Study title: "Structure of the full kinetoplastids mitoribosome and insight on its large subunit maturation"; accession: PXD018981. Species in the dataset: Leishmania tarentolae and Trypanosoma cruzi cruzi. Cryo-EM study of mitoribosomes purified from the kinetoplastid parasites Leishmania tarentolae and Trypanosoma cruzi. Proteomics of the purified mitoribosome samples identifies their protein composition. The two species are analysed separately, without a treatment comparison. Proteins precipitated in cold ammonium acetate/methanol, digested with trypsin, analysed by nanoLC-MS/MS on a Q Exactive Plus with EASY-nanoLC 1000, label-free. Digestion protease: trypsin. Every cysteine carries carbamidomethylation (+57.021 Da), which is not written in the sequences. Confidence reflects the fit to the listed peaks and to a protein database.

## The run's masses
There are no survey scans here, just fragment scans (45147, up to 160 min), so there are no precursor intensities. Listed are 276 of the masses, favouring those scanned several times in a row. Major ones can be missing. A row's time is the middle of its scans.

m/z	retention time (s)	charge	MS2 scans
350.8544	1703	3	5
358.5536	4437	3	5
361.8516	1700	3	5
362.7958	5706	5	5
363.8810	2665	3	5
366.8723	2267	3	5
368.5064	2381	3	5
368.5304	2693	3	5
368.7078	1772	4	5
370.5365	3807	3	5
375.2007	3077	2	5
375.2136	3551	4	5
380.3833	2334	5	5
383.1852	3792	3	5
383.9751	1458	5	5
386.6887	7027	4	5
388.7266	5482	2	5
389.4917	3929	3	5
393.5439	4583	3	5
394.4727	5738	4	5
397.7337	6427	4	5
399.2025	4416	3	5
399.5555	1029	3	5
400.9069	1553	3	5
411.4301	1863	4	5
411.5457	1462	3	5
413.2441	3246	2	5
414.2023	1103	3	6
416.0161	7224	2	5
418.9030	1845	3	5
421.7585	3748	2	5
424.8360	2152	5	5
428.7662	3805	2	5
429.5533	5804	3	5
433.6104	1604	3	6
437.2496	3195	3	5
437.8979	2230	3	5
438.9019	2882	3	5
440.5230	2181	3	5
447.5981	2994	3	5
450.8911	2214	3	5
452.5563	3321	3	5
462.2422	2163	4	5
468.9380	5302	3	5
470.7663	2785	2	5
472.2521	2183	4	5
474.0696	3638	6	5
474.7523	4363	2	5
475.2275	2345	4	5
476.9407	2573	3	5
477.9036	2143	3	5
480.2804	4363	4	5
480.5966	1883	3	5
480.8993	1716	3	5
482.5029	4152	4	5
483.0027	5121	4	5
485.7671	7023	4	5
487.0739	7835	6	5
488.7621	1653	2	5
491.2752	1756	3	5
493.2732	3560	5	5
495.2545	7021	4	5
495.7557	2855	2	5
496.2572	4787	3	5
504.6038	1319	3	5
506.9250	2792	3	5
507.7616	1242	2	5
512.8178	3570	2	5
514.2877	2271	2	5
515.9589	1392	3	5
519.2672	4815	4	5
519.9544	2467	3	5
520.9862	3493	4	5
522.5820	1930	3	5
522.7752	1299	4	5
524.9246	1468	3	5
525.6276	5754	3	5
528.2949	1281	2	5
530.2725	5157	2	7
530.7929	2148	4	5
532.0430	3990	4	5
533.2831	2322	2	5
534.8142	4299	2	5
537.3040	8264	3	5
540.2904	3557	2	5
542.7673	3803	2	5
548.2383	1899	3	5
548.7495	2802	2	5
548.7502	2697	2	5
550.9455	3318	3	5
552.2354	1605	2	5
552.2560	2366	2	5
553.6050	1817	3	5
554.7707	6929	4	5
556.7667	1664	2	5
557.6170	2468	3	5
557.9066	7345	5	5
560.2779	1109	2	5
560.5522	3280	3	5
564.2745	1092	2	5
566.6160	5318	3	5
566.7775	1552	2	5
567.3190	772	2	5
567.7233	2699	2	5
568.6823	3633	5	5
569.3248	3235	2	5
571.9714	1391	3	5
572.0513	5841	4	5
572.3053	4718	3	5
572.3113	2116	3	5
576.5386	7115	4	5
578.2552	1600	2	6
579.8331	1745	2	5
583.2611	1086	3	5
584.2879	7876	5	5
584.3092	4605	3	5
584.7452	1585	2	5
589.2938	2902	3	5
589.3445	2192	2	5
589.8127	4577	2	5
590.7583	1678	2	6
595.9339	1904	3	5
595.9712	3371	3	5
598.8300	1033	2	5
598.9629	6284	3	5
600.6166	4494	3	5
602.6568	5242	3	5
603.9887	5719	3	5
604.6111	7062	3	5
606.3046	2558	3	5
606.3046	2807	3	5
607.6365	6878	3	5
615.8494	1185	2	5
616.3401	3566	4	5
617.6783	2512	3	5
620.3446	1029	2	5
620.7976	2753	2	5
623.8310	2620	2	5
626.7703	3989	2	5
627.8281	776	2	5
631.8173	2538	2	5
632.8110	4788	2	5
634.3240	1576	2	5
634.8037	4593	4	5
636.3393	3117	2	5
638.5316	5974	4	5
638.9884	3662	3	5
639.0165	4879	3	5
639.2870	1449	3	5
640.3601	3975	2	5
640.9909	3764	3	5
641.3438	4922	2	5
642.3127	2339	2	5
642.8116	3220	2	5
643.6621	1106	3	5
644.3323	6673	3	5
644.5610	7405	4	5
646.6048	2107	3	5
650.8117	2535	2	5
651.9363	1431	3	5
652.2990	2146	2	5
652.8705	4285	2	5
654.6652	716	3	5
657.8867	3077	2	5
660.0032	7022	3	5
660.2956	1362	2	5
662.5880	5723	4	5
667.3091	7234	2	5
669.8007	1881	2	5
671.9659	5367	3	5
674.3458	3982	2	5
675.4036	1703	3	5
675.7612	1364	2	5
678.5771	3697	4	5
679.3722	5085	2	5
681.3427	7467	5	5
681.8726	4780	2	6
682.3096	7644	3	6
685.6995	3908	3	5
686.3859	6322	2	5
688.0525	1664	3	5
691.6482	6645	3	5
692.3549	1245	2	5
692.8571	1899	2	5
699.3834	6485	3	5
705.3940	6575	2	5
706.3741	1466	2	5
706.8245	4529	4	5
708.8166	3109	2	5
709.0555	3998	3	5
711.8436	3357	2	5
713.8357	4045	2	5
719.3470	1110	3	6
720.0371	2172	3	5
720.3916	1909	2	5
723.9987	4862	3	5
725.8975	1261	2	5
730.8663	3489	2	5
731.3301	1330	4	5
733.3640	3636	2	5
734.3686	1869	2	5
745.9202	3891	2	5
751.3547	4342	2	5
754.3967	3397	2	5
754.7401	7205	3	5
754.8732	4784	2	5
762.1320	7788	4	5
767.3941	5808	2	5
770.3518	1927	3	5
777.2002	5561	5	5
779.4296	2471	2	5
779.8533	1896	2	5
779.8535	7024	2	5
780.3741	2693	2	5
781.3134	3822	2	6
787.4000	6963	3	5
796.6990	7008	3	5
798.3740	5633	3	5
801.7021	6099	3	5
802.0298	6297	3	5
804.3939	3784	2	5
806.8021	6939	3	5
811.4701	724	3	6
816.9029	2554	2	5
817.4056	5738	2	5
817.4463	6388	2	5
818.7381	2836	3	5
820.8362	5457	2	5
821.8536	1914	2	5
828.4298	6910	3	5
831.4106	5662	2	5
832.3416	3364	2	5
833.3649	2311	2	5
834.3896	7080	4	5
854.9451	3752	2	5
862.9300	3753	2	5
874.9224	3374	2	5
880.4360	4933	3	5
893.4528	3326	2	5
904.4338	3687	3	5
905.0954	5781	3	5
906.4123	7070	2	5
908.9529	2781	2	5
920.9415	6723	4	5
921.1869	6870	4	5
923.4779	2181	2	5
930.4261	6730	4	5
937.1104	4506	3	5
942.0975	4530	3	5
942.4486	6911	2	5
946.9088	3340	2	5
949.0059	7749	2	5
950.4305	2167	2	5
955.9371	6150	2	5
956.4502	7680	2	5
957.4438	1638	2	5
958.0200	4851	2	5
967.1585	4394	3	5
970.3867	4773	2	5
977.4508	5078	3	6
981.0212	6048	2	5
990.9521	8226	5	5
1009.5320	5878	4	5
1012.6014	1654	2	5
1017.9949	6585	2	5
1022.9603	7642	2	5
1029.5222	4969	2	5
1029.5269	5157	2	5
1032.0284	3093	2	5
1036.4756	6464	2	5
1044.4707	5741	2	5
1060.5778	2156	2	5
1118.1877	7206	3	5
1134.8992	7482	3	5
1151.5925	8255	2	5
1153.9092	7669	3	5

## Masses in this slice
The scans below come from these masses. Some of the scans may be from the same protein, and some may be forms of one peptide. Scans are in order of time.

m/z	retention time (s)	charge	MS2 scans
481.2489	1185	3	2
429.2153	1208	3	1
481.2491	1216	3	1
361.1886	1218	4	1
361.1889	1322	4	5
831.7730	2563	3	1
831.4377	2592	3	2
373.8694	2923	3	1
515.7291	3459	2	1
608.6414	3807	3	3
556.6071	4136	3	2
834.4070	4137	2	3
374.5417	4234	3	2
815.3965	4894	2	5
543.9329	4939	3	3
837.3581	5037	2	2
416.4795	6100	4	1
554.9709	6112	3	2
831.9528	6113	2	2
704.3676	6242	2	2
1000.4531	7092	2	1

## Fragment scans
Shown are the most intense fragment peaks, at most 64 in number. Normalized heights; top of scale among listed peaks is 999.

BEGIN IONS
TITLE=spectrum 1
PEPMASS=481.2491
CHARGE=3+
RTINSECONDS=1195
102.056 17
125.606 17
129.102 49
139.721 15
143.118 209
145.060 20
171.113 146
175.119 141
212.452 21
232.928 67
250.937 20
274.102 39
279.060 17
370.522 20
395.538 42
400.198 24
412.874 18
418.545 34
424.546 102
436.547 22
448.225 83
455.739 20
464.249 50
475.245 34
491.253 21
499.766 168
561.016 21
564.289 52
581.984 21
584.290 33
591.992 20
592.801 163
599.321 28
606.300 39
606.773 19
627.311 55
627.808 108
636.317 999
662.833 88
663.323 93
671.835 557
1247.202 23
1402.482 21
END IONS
First choice: VASGEAKAEHMRR, probability 99%
From: Uncharacterized protein (ECC02_008699, A0A7J6XVR2, Trypanosoma cruzi)
Peak identities: y1 = 175.119; y4 = 599.321; y6++ = 400.198; y7++ = 464.249; y8++ = 499.766; y9++ = 564.289; y10++ = 592.801; y10+++ = 395.538; y11++ = 636.317; y11+++ = 424.546; y12++ = 671.835; y12+++ = 448.225; b2 = 171.113; y7-NH3++ = 455.739; y8-NH3++ = 491.253; y10-NH3++ = 584.290; y11-H2O++ = 627.311; y11-NH3++ = 627.808; y12-H2O++ = 662.833; y12-NH3++ = 663.323; a2 = 143.118; precursor-H2O+++ = 475.245; internal SG = 145.060; internal SGE = 274.102; immonium E = 102.056

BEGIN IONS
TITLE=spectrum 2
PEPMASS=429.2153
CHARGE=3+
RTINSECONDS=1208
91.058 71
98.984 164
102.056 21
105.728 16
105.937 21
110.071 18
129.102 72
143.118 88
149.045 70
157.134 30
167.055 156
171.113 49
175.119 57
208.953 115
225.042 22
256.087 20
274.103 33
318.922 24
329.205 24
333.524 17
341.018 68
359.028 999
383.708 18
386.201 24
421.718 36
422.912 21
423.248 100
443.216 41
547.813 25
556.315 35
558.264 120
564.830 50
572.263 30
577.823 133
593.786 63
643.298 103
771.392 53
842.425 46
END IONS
Compared with scan 1, this peptide measures about 156.10 Da lighter. Shared peaks include that scan's b2 and y1. Moved by the same mass, divided by the ion's charge: that scan's y4 to 443.216 (y3 here), y7++ to 386.201 (y6++ here), y8++ to 421.718 (y7++ here), y11++ to 558.264 (y10++ here), y12++ to 593.786 (y11++ here).
First choice: VASGEAKAEHMR, probability 99%
From: Uncharacterized protein (ECC02_008699, A0A7J6XVR2, Trypanosoma cruzi)
Peak identities: y1 = 175.119; y3 = 443.216; y4 = 572.263; y5 = 643.298; y6 = 771.392; y6++ = 386.201; y7 = 842.425; y7++ = 421.718; y10++ = 558.264; y11++ = 593.786; b2 = 171.113; a2 = 143.118; internal SGE = 274.103; immonium E = 102.056; immonium H = 110.071

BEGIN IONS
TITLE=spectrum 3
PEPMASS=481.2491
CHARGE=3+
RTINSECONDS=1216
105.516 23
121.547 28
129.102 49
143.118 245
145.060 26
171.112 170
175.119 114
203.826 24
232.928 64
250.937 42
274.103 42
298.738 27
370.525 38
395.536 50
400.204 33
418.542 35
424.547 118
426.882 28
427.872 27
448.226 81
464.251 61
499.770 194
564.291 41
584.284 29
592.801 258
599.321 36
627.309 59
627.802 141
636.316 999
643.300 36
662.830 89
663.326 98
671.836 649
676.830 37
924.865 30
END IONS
The same precursor as scan 1 and at about the same time. Recurring here: that scan's y8++, y9++, y10++, y10+++, y11++, y11+++, y12++ and y12+++.
First choice: VASGEAKAEHMRR, probability 99%
From: Uncharacterized protein (ECC02_008699, A0A7J6XVR2, Trypanosoma cruzi)
Peak identities: y1 = 175.119; y4 = 599.321; y6++ = 400.204; y7++ = 464.251; y8++ = 499.770; y9++ = 564.291; y10++ = 592.801; y10+++ = 395.536; y11++ = 636.316; y11+++ = 424.547; y12++ = 671.836; y12+++ = 448.226; b2 = 171.112; y10-NH3++ = 584.284; y11-H2O++ = 627.309; y11-NH3++ = 627.802; y12-H2O++ = 662.830; y12-NH3++ = 663.326; a2 = 143.118; internal SG = 145.060; internal SGE = 274.103

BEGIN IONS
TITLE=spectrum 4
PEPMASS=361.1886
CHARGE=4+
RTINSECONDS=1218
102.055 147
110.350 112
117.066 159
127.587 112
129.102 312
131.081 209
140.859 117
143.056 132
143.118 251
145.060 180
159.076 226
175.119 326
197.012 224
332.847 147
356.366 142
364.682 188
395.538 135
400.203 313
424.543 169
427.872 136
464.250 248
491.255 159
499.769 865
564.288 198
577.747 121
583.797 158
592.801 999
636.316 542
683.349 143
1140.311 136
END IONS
Same neutral mass as scan 1, in a different charge state and at about the same time. Shared peaks include scan 1's y6++, y7++, y8++, y9++, y10++, y10+++, y11++ and y11+++.
First choice: VASGEAKAEHMRR, probability 99%
From: Uncharacterized protein (ECC02_008699, A0A7J6XVR2, Trypanosoma cruzi)
Peak identities: y1 = 175.119; y5++ = 364.682; y6++ = 400.203; y7++ = 464.250; y8++ = 499.769; y9++ = 564.288; y10++ = 592.801; y10+++ = 395.538; y11++ = 636.316; y11+++ = 424.543; y8-NH3++ = 491.255; y10-H2O++ = 583.797; a2 = 143.118; internal SG-CO = 117.066; internal AS-CO = 131.081; internal SG = 145.060; internal AS = 159.076; immonium E = 102.055

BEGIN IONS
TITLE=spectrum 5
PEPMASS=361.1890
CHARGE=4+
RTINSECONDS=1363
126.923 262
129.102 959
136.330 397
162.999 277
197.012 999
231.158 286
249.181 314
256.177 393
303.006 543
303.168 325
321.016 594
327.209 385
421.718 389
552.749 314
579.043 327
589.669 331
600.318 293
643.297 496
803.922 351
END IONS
First choice: RVASGEAKAEHMR, probability 90%
From: Uncharacterized protein (ECC02_008699, A0A7J6XVR2, Trypanosoma cruzi)
Peak identities: y5 = 643.297; y7++ = 421.718; b2 = 256.177

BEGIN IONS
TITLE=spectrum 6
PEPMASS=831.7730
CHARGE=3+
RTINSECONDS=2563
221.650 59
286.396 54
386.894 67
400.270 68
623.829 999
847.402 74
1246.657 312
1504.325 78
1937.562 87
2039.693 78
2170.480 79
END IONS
First choice: unidentified

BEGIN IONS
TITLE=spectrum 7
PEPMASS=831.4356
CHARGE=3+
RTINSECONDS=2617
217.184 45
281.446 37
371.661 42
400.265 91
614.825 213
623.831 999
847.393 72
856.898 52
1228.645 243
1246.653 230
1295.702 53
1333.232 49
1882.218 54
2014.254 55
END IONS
First choice: GTPPPRHFAPTSGWGM[+15.9949]IVVPFPK, probability 60%
From: Putative retrotransposon hot spot protein (RHS,) (C4B63_105g52, A0A2V2USD4, Trypanosoma cruzi), if the peptide is right
Peak identities: y7++ = 400.265; b12 = 1246.653; b12++ = 623.831; b16++ = 847.393; b12-H2O = 1228.645; b12-H2O++ = 614.825

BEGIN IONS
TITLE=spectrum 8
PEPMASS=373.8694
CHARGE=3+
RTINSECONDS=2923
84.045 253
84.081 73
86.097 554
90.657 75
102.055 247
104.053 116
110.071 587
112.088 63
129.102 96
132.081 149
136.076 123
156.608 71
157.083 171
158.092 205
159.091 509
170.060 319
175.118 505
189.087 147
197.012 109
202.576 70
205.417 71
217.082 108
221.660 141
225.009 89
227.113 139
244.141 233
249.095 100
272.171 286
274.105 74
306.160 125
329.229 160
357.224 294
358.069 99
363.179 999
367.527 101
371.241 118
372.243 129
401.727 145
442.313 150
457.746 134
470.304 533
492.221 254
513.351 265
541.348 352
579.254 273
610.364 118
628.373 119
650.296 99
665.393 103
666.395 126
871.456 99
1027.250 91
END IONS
First choice: SRLLASEGMR, probability 99%
From: Uncharacterized protein (LtaPh_1500700, A0A640KBX9, Leishmania tarentolae)
Peak identities: y1 = 175.118; y2 = 306.160; y3 = 363.179; y4 = 492.221; y5 = 579.254; y6 = 650.296; b2 = 244.141; b3 = 357.224; b4 = 470.304; b5 = 541.348; b6 = 628.373; y1-NH3 = 158.092; b2-NH3 = 227.113; b6-H2O = 610.364; a3 = 329.229; a4 = 442.313; a5 = 513.351; internal SE-CO = 189.087; internal SE = 217.082; internal SEG = 274.105; immonium E-H2O = 84.045; immonium L/I = 86.097; immonium E = 102.055; immonium M = 104.053; immonium R-NH3 = 112.088

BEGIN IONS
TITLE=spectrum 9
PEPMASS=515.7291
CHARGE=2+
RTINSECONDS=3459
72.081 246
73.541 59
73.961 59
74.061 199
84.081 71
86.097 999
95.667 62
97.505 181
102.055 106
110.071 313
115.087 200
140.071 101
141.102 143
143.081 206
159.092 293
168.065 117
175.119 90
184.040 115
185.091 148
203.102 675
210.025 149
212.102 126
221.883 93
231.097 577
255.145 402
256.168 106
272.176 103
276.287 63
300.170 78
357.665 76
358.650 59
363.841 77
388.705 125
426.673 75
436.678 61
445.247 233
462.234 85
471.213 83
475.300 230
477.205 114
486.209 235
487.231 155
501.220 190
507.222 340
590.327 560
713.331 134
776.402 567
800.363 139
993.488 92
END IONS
First choice: TESPETMHV, probability 98%
From: Uncharacterized protein (ECC02_008699, A0A7J6XVR2, Trypanosoma cruzi)
Peak identities: y2 = 255.145; y4 = 487.231; y6 = 713.331; y7 = 800.363; b2 = 231.097; a1 = 74.061; a2 = 203.102; precursor-NH3++ = 507.222; immonium V = 72.081; immonium E = 102.055; immonium H = 110.071

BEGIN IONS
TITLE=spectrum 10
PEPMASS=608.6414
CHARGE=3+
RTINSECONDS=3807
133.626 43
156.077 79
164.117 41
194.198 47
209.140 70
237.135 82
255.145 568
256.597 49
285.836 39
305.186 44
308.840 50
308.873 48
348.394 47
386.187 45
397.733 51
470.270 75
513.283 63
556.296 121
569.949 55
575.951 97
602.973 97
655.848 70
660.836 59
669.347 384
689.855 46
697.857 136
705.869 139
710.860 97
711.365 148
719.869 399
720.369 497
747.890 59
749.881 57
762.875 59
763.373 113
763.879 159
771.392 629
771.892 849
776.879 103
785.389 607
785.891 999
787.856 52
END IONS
First choice: RIAEAPRTESPETMHV, probability 90%
From: Uncharacterized protein (ECC02_008699, A0A7J6XVR2, Trypanosoma cruzi)
Peak identities: y2 = 255.145; y3 = 386.187; b4 = 470.270; b7++ = 397.733; b10++ = 556.296; b12++ = 669.347; b13++ = 719.869; b14++ = 785.389; y2-H2O = 237.135; b12-NH3++ = 660.836; b13-H2O++ = 710.860; b14-NH3++ = 776.879; precursor-NH3+++ = 602.973; b13-H2O++ isotope = 711.365; b13++ isotope = 720.369; b14++ isotope = 785.891

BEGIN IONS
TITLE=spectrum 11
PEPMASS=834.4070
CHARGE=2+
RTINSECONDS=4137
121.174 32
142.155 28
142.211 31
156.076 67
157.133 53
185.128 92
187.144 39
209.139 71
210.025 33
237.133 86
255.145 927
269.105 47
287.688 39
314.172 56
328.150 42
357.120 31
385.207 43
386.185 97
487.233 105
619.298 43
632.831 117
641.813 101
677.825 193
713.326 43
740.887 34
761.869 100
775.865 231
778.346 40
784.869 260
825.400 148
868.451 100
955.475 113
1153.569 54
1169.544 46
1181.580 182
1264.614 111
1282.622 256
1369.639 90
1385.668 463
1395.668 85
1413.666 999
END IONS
Compared with scan 10, the neutral mass is about 156.10 Da lighter. Shared peaks include scan 10's y2 and y3. Shifted by that mass, divided by the ion's charge: that scan's b4 to 314.172 (b3 here), b13++ to 641.813 (b12++ here).
First choice: IAEAPRTESPETMHV, probability 99%
From: Uncharacterized protein (ECC02_008699, A0A7J6XVR2, Trypanosoma cruzi)
Peak identities: y2 = 255.145; y3 = 386.185; y4 = 487.233; y6 = 713.326; y12++ = 677.825; b2 = 185.128; b3 = 314.172; b4 = 385.207; b8 = 868.451; b9 = 955.475; b11 = 1181.580; b12 = 1282.622; b12++ = 641.813; b13 = 1413.666; b14++ = 775.865; y2-H2O = 237.133; b12-H2O = 1264.614; b13-H2O = 1395.668; a2 = 157.133; a13 = 1385.668; precursor-H2O++ = 825.400; internal MH = 269.105; internal PET = 328.150

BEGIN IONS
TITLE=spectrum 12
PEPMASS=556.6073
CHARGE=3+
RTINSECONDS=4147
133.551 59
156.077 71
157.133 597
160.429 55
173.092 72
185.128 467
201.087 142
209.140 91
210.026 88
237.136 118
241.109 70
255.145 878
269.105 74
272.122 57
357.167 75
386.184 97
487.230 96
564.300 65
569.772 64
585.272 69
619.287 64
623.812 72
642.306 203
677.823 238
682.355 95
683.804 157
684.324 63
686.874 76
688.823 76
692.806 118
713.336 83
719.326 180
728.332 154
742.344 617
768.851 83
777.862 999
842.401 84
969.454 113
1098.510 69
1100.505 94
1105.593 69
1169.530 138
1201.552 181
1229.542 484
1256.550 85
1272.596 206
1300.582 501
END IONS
The same neutral mass as scan 11, at another charge and at about the same time. The peaks in common include that scan's b2, y2, y3, y4 and y12++.
First choice: IAEAPRTESPETMHV, probability 99%
From: Uncharacterized protein (ECC02_008699, A0A7J6XVR2, Trypanosoma cruzi)
Peak identities: y2 = 255.145; y3 = 386.184; y4 = 487.230; y6++ = 357.167; y11++ = 642.306; y12++ = 677.823; y13++ = 742.344; y14++ = 777.862; b2 = 185.128; y2-H2O = 237.136; y10-NH3 = 1169.530; y14-H2O++ = 768.851; a2 = 157.133; internal AE-CO = 173.092; internal AE = 201.087; internal MH-CO = 241.109; internal MH = 269.105; internal AEA = 272.122

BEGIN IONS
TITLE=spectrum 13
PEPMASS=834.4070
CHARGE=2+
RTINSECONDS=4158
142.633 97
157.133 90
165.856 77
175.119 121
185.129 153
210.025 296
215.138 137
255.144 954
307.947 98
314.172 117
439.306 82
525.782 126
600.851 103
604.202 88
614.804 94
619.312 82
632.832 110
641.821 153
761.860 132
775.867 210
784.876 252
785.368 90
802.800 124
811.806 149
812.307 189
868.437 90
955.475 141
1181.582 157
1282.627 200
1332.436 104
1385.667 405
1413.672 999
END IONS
Same precursor as scan 11 and at about the same time. Shared peaks include scan 11's b3, b9, b11, b12, b12++, b13, b14++ and y2.
First choice: IAEAPRTESPETMHV, probability 99%
From: Uncharacterized protein (ECC02_008699, A0A7J6XVR2, Trypanosoma cruzi)
Peak identities: y2 = 255.144; b2 = 185.129; b3 = 314.172; b9 = 955.475; b11 = 1181.582; b12 = 1282.627; b12++ = 641.821; b13 = 1413.672; b14++ = 775.867; a2 = 157.133; a13 = 1385.667

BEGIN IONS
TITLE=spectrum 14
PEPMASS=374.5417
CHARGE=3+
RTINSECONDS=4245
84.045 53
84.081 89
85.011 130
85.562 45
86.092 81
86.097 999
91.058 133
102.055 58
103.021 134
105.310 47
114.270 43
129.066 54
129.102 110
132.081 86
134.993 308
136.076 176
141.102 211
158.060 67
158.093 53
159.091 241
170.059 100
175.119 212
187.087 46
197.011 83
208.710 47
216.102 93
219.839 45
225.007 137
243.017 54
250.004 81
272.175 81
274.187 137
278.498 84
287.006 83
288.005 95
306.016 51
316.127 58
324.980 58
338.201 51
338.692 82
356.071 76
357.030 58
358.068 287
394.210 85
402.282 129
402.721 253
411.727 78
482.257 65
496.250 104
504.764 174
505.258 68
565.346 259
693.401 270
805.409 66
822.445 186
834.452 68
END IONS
First choice: LWEQYKVR, probability 99%
From: Uncharacterized protein (LtaPh_3028000, A0A640KTM2, Leishmania tarentolae)
Peak identities: y1 = 175.119; y2 = 274.187; y3 = 402.282; y4 = 565.346; y5 = 693.401; y6 = 822.445; y6++ = 411.727; y7++ = 504.764; y1-NH3 = 158.093; y5-NH3++ = 338.692; y6-H2O++ = 402.721; y7-NH3++ = 496.250; a2 = 272.175; internal WE = 316.127; immonium E-H2O = 84.045; immonium K-NH3 = 84.081; immonium L/I = 86.097; immonium E = 102.055; immonium Y = 136.076; immonium W = 159.091

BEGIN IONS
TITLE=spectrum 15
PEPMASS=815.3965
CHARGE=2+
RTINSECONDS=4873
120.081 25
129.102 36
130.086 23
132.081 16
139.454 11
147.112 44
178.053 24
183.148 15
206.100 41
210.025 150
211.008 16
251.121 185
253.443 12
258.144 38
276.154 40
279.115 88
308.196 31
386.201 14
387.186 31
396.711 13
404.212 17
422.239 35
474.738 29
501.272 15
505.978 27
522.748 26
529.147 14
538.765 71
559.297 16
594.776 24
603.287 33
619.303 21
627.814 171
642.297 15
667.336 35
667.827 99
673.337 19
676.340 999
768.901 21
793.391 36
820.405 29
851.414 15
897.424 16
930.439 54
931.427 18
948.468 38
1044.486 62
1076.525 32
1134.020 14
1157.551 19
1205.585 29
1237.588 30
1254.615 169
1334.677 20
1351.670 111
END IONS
First choice: MFPPINHNFQQEK, probability 99%
From: Uncharacterized protein (LtaPh_1500700, A0A640KBX9, Leishmania tarentolae)
Peak identities: y1 = 147.112; y2 = 276.154; y3 = 404.212; y7 = 930.439; y8 = 1044.486; y8++ = 522.748; y10 = 1254.615; y10++ = 627.814; y11 = 1351.670; y11++ = 676.340; b2 = 279.115; y1-H2O = 129.102; y1-NH3 = 130.086; y2-H2O = 258.144; y3-H2O = 386.201; y3-NH3 = 387.186; y10-NH3 = 1237.588; y10-NH3++ = 619.303; y11-H2O++ = 667.336; y11-NH3++ = 667.827; a2 = 251.121; internal PPI = 308.196; internal PPIN = 422.239; internal PPINH = 559.297; internal PPINHN = 673.337; immonium F = 120.081

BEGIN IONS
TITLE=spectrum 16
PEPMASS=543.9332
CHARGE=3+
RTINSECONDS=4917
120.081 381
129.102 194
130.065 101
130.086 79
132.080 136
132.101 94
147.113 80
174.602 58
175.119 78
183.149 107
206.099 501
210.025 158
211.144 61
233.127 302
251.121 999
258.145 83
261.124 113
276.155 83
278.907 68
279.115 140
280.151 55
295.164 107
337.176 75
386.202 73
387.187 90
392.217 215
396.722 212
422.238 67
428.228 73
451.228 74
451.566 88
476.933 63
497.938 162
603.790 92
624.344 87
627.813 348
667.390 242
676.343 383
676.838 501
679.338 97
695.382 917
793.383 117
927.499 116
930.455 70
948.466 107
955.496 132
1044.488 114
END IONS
The same neutral mass as scan 15, at another charge. The peaks in common include scan 15's b2, y1, y2, y7, y8, y10++ and y11++.
First choice: MFPPINHNFQQEK, probability 99%
From: Uncharacterized protein (LtaPh_1500700, A0A640KBX9, Leishmania tarentolae)
Peak identities: y1 = 147.113; y2 = 276.155; y5 = 679.338; y6 = 793.383; y7 = 930.455; y8 = 1044.488; y10++ = 627.813; y11++ = 676.343; y11+++ = 451.228; b2 = 279.115; y1-H2O = 129.102; y1-NH3 = 130.086; y2-H2O = 258.145; y3-H2O = 386.202; y3-NH3 = 387.187; a2 = 251.121; internal PPIN = 422.238; immonium F = 120.081; y11+++ isotope = 451.566

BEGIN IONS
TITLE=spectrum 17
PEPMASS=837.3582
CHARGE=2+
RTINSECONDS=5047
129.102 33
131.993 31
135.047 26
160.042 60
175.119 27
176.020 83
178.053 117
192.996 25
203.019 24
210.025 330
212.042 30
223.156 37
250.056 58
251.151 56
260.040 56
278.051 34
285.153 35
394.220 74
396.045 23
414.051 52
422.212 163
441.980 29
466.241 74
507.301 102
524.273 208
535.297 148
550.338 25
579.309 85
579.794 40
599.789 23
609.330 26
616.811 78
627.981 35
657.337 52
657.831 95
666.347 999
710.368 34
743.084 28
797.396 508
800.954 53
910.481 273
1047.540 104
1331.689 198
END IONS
First choice: no peptide assigned

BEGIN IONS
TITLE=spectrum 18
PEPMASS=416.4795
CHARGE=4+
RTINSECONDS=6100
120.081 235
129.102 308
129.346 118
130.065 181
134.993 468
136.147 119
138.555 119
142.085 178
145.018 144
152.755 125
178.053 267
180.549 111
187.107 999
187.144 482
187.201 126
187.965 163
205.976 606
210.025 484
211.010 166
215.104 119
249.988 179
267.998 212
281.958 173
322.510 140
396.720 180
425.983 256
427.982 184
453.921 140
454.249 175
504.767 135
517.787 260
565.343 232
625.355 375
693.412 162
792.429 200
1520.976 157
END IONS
Relative to scan 14, the neutral mass is about 541.29 Da heavier. Recurring here: that scan's y4, y5 and y7++.
First choice: DVAQKLWEQYKVR, probability 90%
From: Uncharacterized protein (LtaPh_3028000, A0A640KTM2, Leishmania tarentolae)
Peak identities: y4 = 565.343; y5 = 693.412; y7++ = 504.767; y9++ = 625.355; b2 = 215.104; a2 = 187.107

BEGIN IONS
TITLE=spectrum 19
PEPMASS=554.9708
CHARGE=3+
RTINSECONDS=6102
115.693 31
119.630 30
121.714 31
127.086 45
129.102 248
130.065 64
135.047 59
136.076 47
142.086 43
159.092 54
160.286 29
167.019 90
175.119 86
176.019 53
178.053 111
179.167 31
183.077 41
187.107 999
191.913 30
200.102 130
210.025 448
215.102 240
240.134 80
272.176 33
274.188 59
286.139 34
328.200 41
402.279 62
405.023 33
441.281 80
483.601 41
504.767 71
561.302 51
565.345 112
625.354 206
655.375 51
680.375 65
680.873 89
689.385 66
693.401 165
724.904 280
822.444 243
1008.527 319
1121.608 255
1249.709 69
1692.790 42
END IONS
Same neutral mass as scan 18, in a different charge state and at about the same time. The peaks in common include scan 18's b2, y4, y5, y7++ and y9++.
First choice: DVAQKLWEQYKVR, probability 99%
From: Uncharacterized protein (LtaPh_3028000, A0A640KTM2, Leishmania tarentolae)
Peak identities: y1 = 175.119; y2 = 274.188; y3 = 402.279; y4 = 565.345; y5 = 693.401; y6 = 822.444; y7 = 1008.527; y7++ = 504.767; y8 = 1121.608; y8++ = 561.302; y9 = 1249.709; y9++ = 625.354; y10++ = 689.385; y11++ = 724.904; y11+++ = 483.601; b2 = 215.102; b3 = 286.139; b6 = 655.375; y10-H2O++ = 680.375; y10-NH3++ = 680.873; a2 = 187.107; internal AQ = 200.102; internal AQK = 328.200; internal AQKL = 441.281; immonium Y = 136.076; immonium W = 159.092

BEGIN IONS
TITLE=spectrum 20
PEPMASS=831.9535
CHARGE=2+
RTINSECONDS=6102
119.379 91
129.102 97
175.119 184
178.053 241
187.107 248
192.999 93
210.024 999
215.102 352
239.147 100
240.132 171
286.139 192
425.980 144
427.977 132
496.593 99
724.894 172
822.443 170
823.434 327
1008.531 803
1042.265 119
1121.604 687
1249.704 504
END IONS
Same neutral mass as scan 19, at another charge and at about the same time. Recurring here: scan 19's b2, b3, y1, y6, y7, y8, y9 and y11++.
First choice: DVAQKLWEQYKVR, probability 99%
From: Uncharacterized protein (LtaPh_3028000, A0A640KTM2, Leishmania tarentolae)
Peak identities: y1 = 175.119; y6 = 822.443; y7 = 1008.531; y8 = 1121.604; y9 = 1249.704; y11++ = 724.894; b2 = 215.102; b3 = 286.139; a2 = 187.107; precursor-NH3++ = 823.434

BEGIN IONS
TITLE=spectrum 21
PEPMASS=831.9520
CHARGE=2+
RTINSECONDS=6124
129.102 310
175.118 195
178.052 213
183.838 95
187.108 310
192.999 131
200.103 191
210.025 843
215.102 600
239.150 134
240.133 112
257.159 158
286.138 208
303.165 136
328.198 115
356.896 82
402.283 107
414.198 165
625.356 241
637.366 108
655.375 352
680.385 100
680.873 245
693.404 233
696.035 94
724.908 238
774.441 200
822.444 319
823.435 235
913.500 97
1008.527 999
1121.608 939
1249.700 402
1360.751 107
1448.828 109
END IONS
The same neutral mass as scan 18, in a different charge state and at about the same time. The peaks in common include scan 18's b2, y5 and y9++.
First choice: DVAQKLWEQYKVR, probability 99%
From: Uncharacterized protein (LtaPh_3028000, A0A640KTM2, Leishmania tarentolae)
Peak identities: y1 = 175.118; y3 = 402.283; y5 = 693.404; y6 = 822.444; y7 = 1008.527; y8 = 1121.608; y9 = 1249.700; y9++ = 625.356; y11++ = 724.908; y12++ = 774.441; b2 = 215.102; b3 = 286.138; b4 = 414.198; b6 = 655.375; b6++ = 328.198; y2-NH3 = 257.159; y10-NH3 = 1360.751; y10-H2O++ = 680.385; y10-NH3++ = 680.873; b6-H2O = 637.366; a2 = 187.108; precursor-NH3++ = 823.435; internal AQ = 200.103

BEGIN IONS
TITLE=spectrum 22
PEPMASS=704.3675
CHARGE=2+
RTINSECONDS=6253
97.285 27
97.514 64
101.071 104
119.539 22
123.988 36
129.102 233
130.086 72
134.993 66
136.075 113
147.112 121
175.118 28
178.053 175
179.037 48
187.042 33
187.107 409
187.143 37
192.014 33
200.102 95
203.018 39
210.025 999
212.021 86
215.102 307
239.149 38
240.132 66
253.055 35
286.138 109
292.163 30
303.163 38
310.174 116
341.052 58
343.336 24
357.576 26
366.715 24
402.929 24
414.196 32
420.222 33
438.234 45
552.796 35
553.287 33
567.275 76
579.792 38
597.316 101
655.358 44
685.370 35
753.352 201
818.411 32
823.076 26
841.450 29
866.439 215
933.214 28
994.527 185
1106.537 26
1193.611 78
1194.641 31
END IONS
Relative to scan 18, this peptide measures about 255.17 Da lighter. Recurring here: scan 18's b2. Shifted by that mass: scan 18's y4 to 310.174 (y2 here), y5 to 438.234 (y3 here).
First choice: DVAQKLWEQYK, probability 99%
From: Uncharacterized protein (LtaPh_3028000, A0A640KTM2, Leishmania tarentolae)
Peak identities: y1 = 147.112; y2 = 310.174; y3 = 438.234; y4 = 567.275; y5 = 753.352; y6 = 866.439; y7 = 994.527; y9++ = 597.316; b2 = 215.102; b3 = 286.138; b4 = 414.196; b7 = 841.450; y1-H2O = 129.102; y1-NH3 = 130.086; y2-H2O = 292.163; y3-H2O = 420.222; y8-H2O++ = 552.796; y8-NH3++ = 553.287; a2 = 187.107; internal AQ = 200.102; immonium Q = 101.071; immonium Y = 136.075

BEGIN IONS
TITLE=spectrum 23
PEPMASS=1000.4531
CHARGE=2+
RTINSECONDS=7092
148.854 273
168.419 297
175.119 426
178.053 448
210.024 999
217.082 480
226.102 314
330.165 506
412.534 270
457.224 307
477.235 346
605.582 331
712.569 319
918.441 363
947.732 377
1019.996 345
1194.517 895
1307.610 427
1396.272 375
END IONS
First choice: not identified

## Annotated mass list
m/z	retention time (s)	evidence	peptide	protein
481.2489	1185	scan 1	VASGEAKAEHMRR	Uncharacterized protein (A0A7J6XVR2)
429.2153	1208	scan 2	VASGEAKAEHMR	Uncharacterized protein (A0A7J6XVR2)
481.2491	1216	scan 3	VASGEAKAEHMRR	Uncharacterized protein (A0A7J6XVR2)
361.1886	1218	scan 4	VASGEAKAEHMRR	Uncharacterized protein (A0A7J6XVR2)
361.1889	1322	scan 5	RVASGEAKAEHMR	Uncharacterized protein (A0A7J6XVR2)
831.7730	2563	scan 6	unassigned	-
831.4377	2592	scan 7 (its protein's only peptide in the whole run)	GTPPPRHFAPTSGWGM[+15.9949]IVVPFPK (uncertain)	Putative retrotransposon hot spot protein (RHS,) (A0A2V2USD4), if the peptide is right (rests on one peptide)
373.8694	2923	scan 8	SRLLASEGMR	Uncharacterized protein (A0A640KBX9)
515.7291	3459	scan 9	TESPETMHV	Uncharacterized protein (A0A7J6XVR2)
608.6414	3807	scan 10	RIAEAPRTESPETMHV	Uncharacterized protein (A0A7J6XVR2)
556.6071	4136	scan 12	IAEAPRTESPETMHV	Uncharacterized protein (A0A7J6XVR2)
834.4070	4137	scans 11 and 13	IAEAPRTESPETMHV	Uncharacterized protein (A0A7J6XVR2)
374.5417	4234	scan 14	LWEQYKVR	Uncharacterized protein (A0A640KTM2)
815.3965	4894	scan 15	MFPPINHNFQQEK	Uncharacterized protein (A0A640KBX9)
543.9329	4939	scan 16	MFPPINHNFQQEK	Uncharacterized protein (A0A640KBX9)
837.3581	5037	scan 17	unassigned	-
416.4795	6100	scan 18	DVAQKLWEQYKVR	Uncharacterized protein (A0A640KTM2)
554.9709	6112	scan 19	DVAQKLWEQYKVR	Uncharacterized protein (A0A640KTM2)
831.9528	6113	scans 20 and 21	DVAQKLWEQYKVR	Uncharacterized protein (A0A640KTM2)
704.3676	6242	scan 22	DVAQKLWEQYK	Uncharacterized protein (A0A640KTM2)
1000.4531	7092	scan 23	unassigned	-

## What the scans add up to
- Scans 1, 2, 3, 4, 5, 9, 10, 11, 12 and 13: 6 peptides of Uncharacterized protein (ECC02_008699, A0A7J6XVR2, Trypanosoma cruzi). These scans cover residues 311-339 of its 339 residues.
- Scans 8, 15 and 16: 2 peptides of Uncharacterized protein (LtaPh_1500700, A0A640KBX9, Leishmania tarentolae). These scans cover residues 57-69 and 102-111 of its 320 residues.
- Scans 14, 18, 19, 20, 21 and 22: 3 peptides of Uncharacterized protein (LtaPh_3028000, A0A640KTM2, Leishmania tarentolae). These scans cover residues 130-142 of its 205 residues.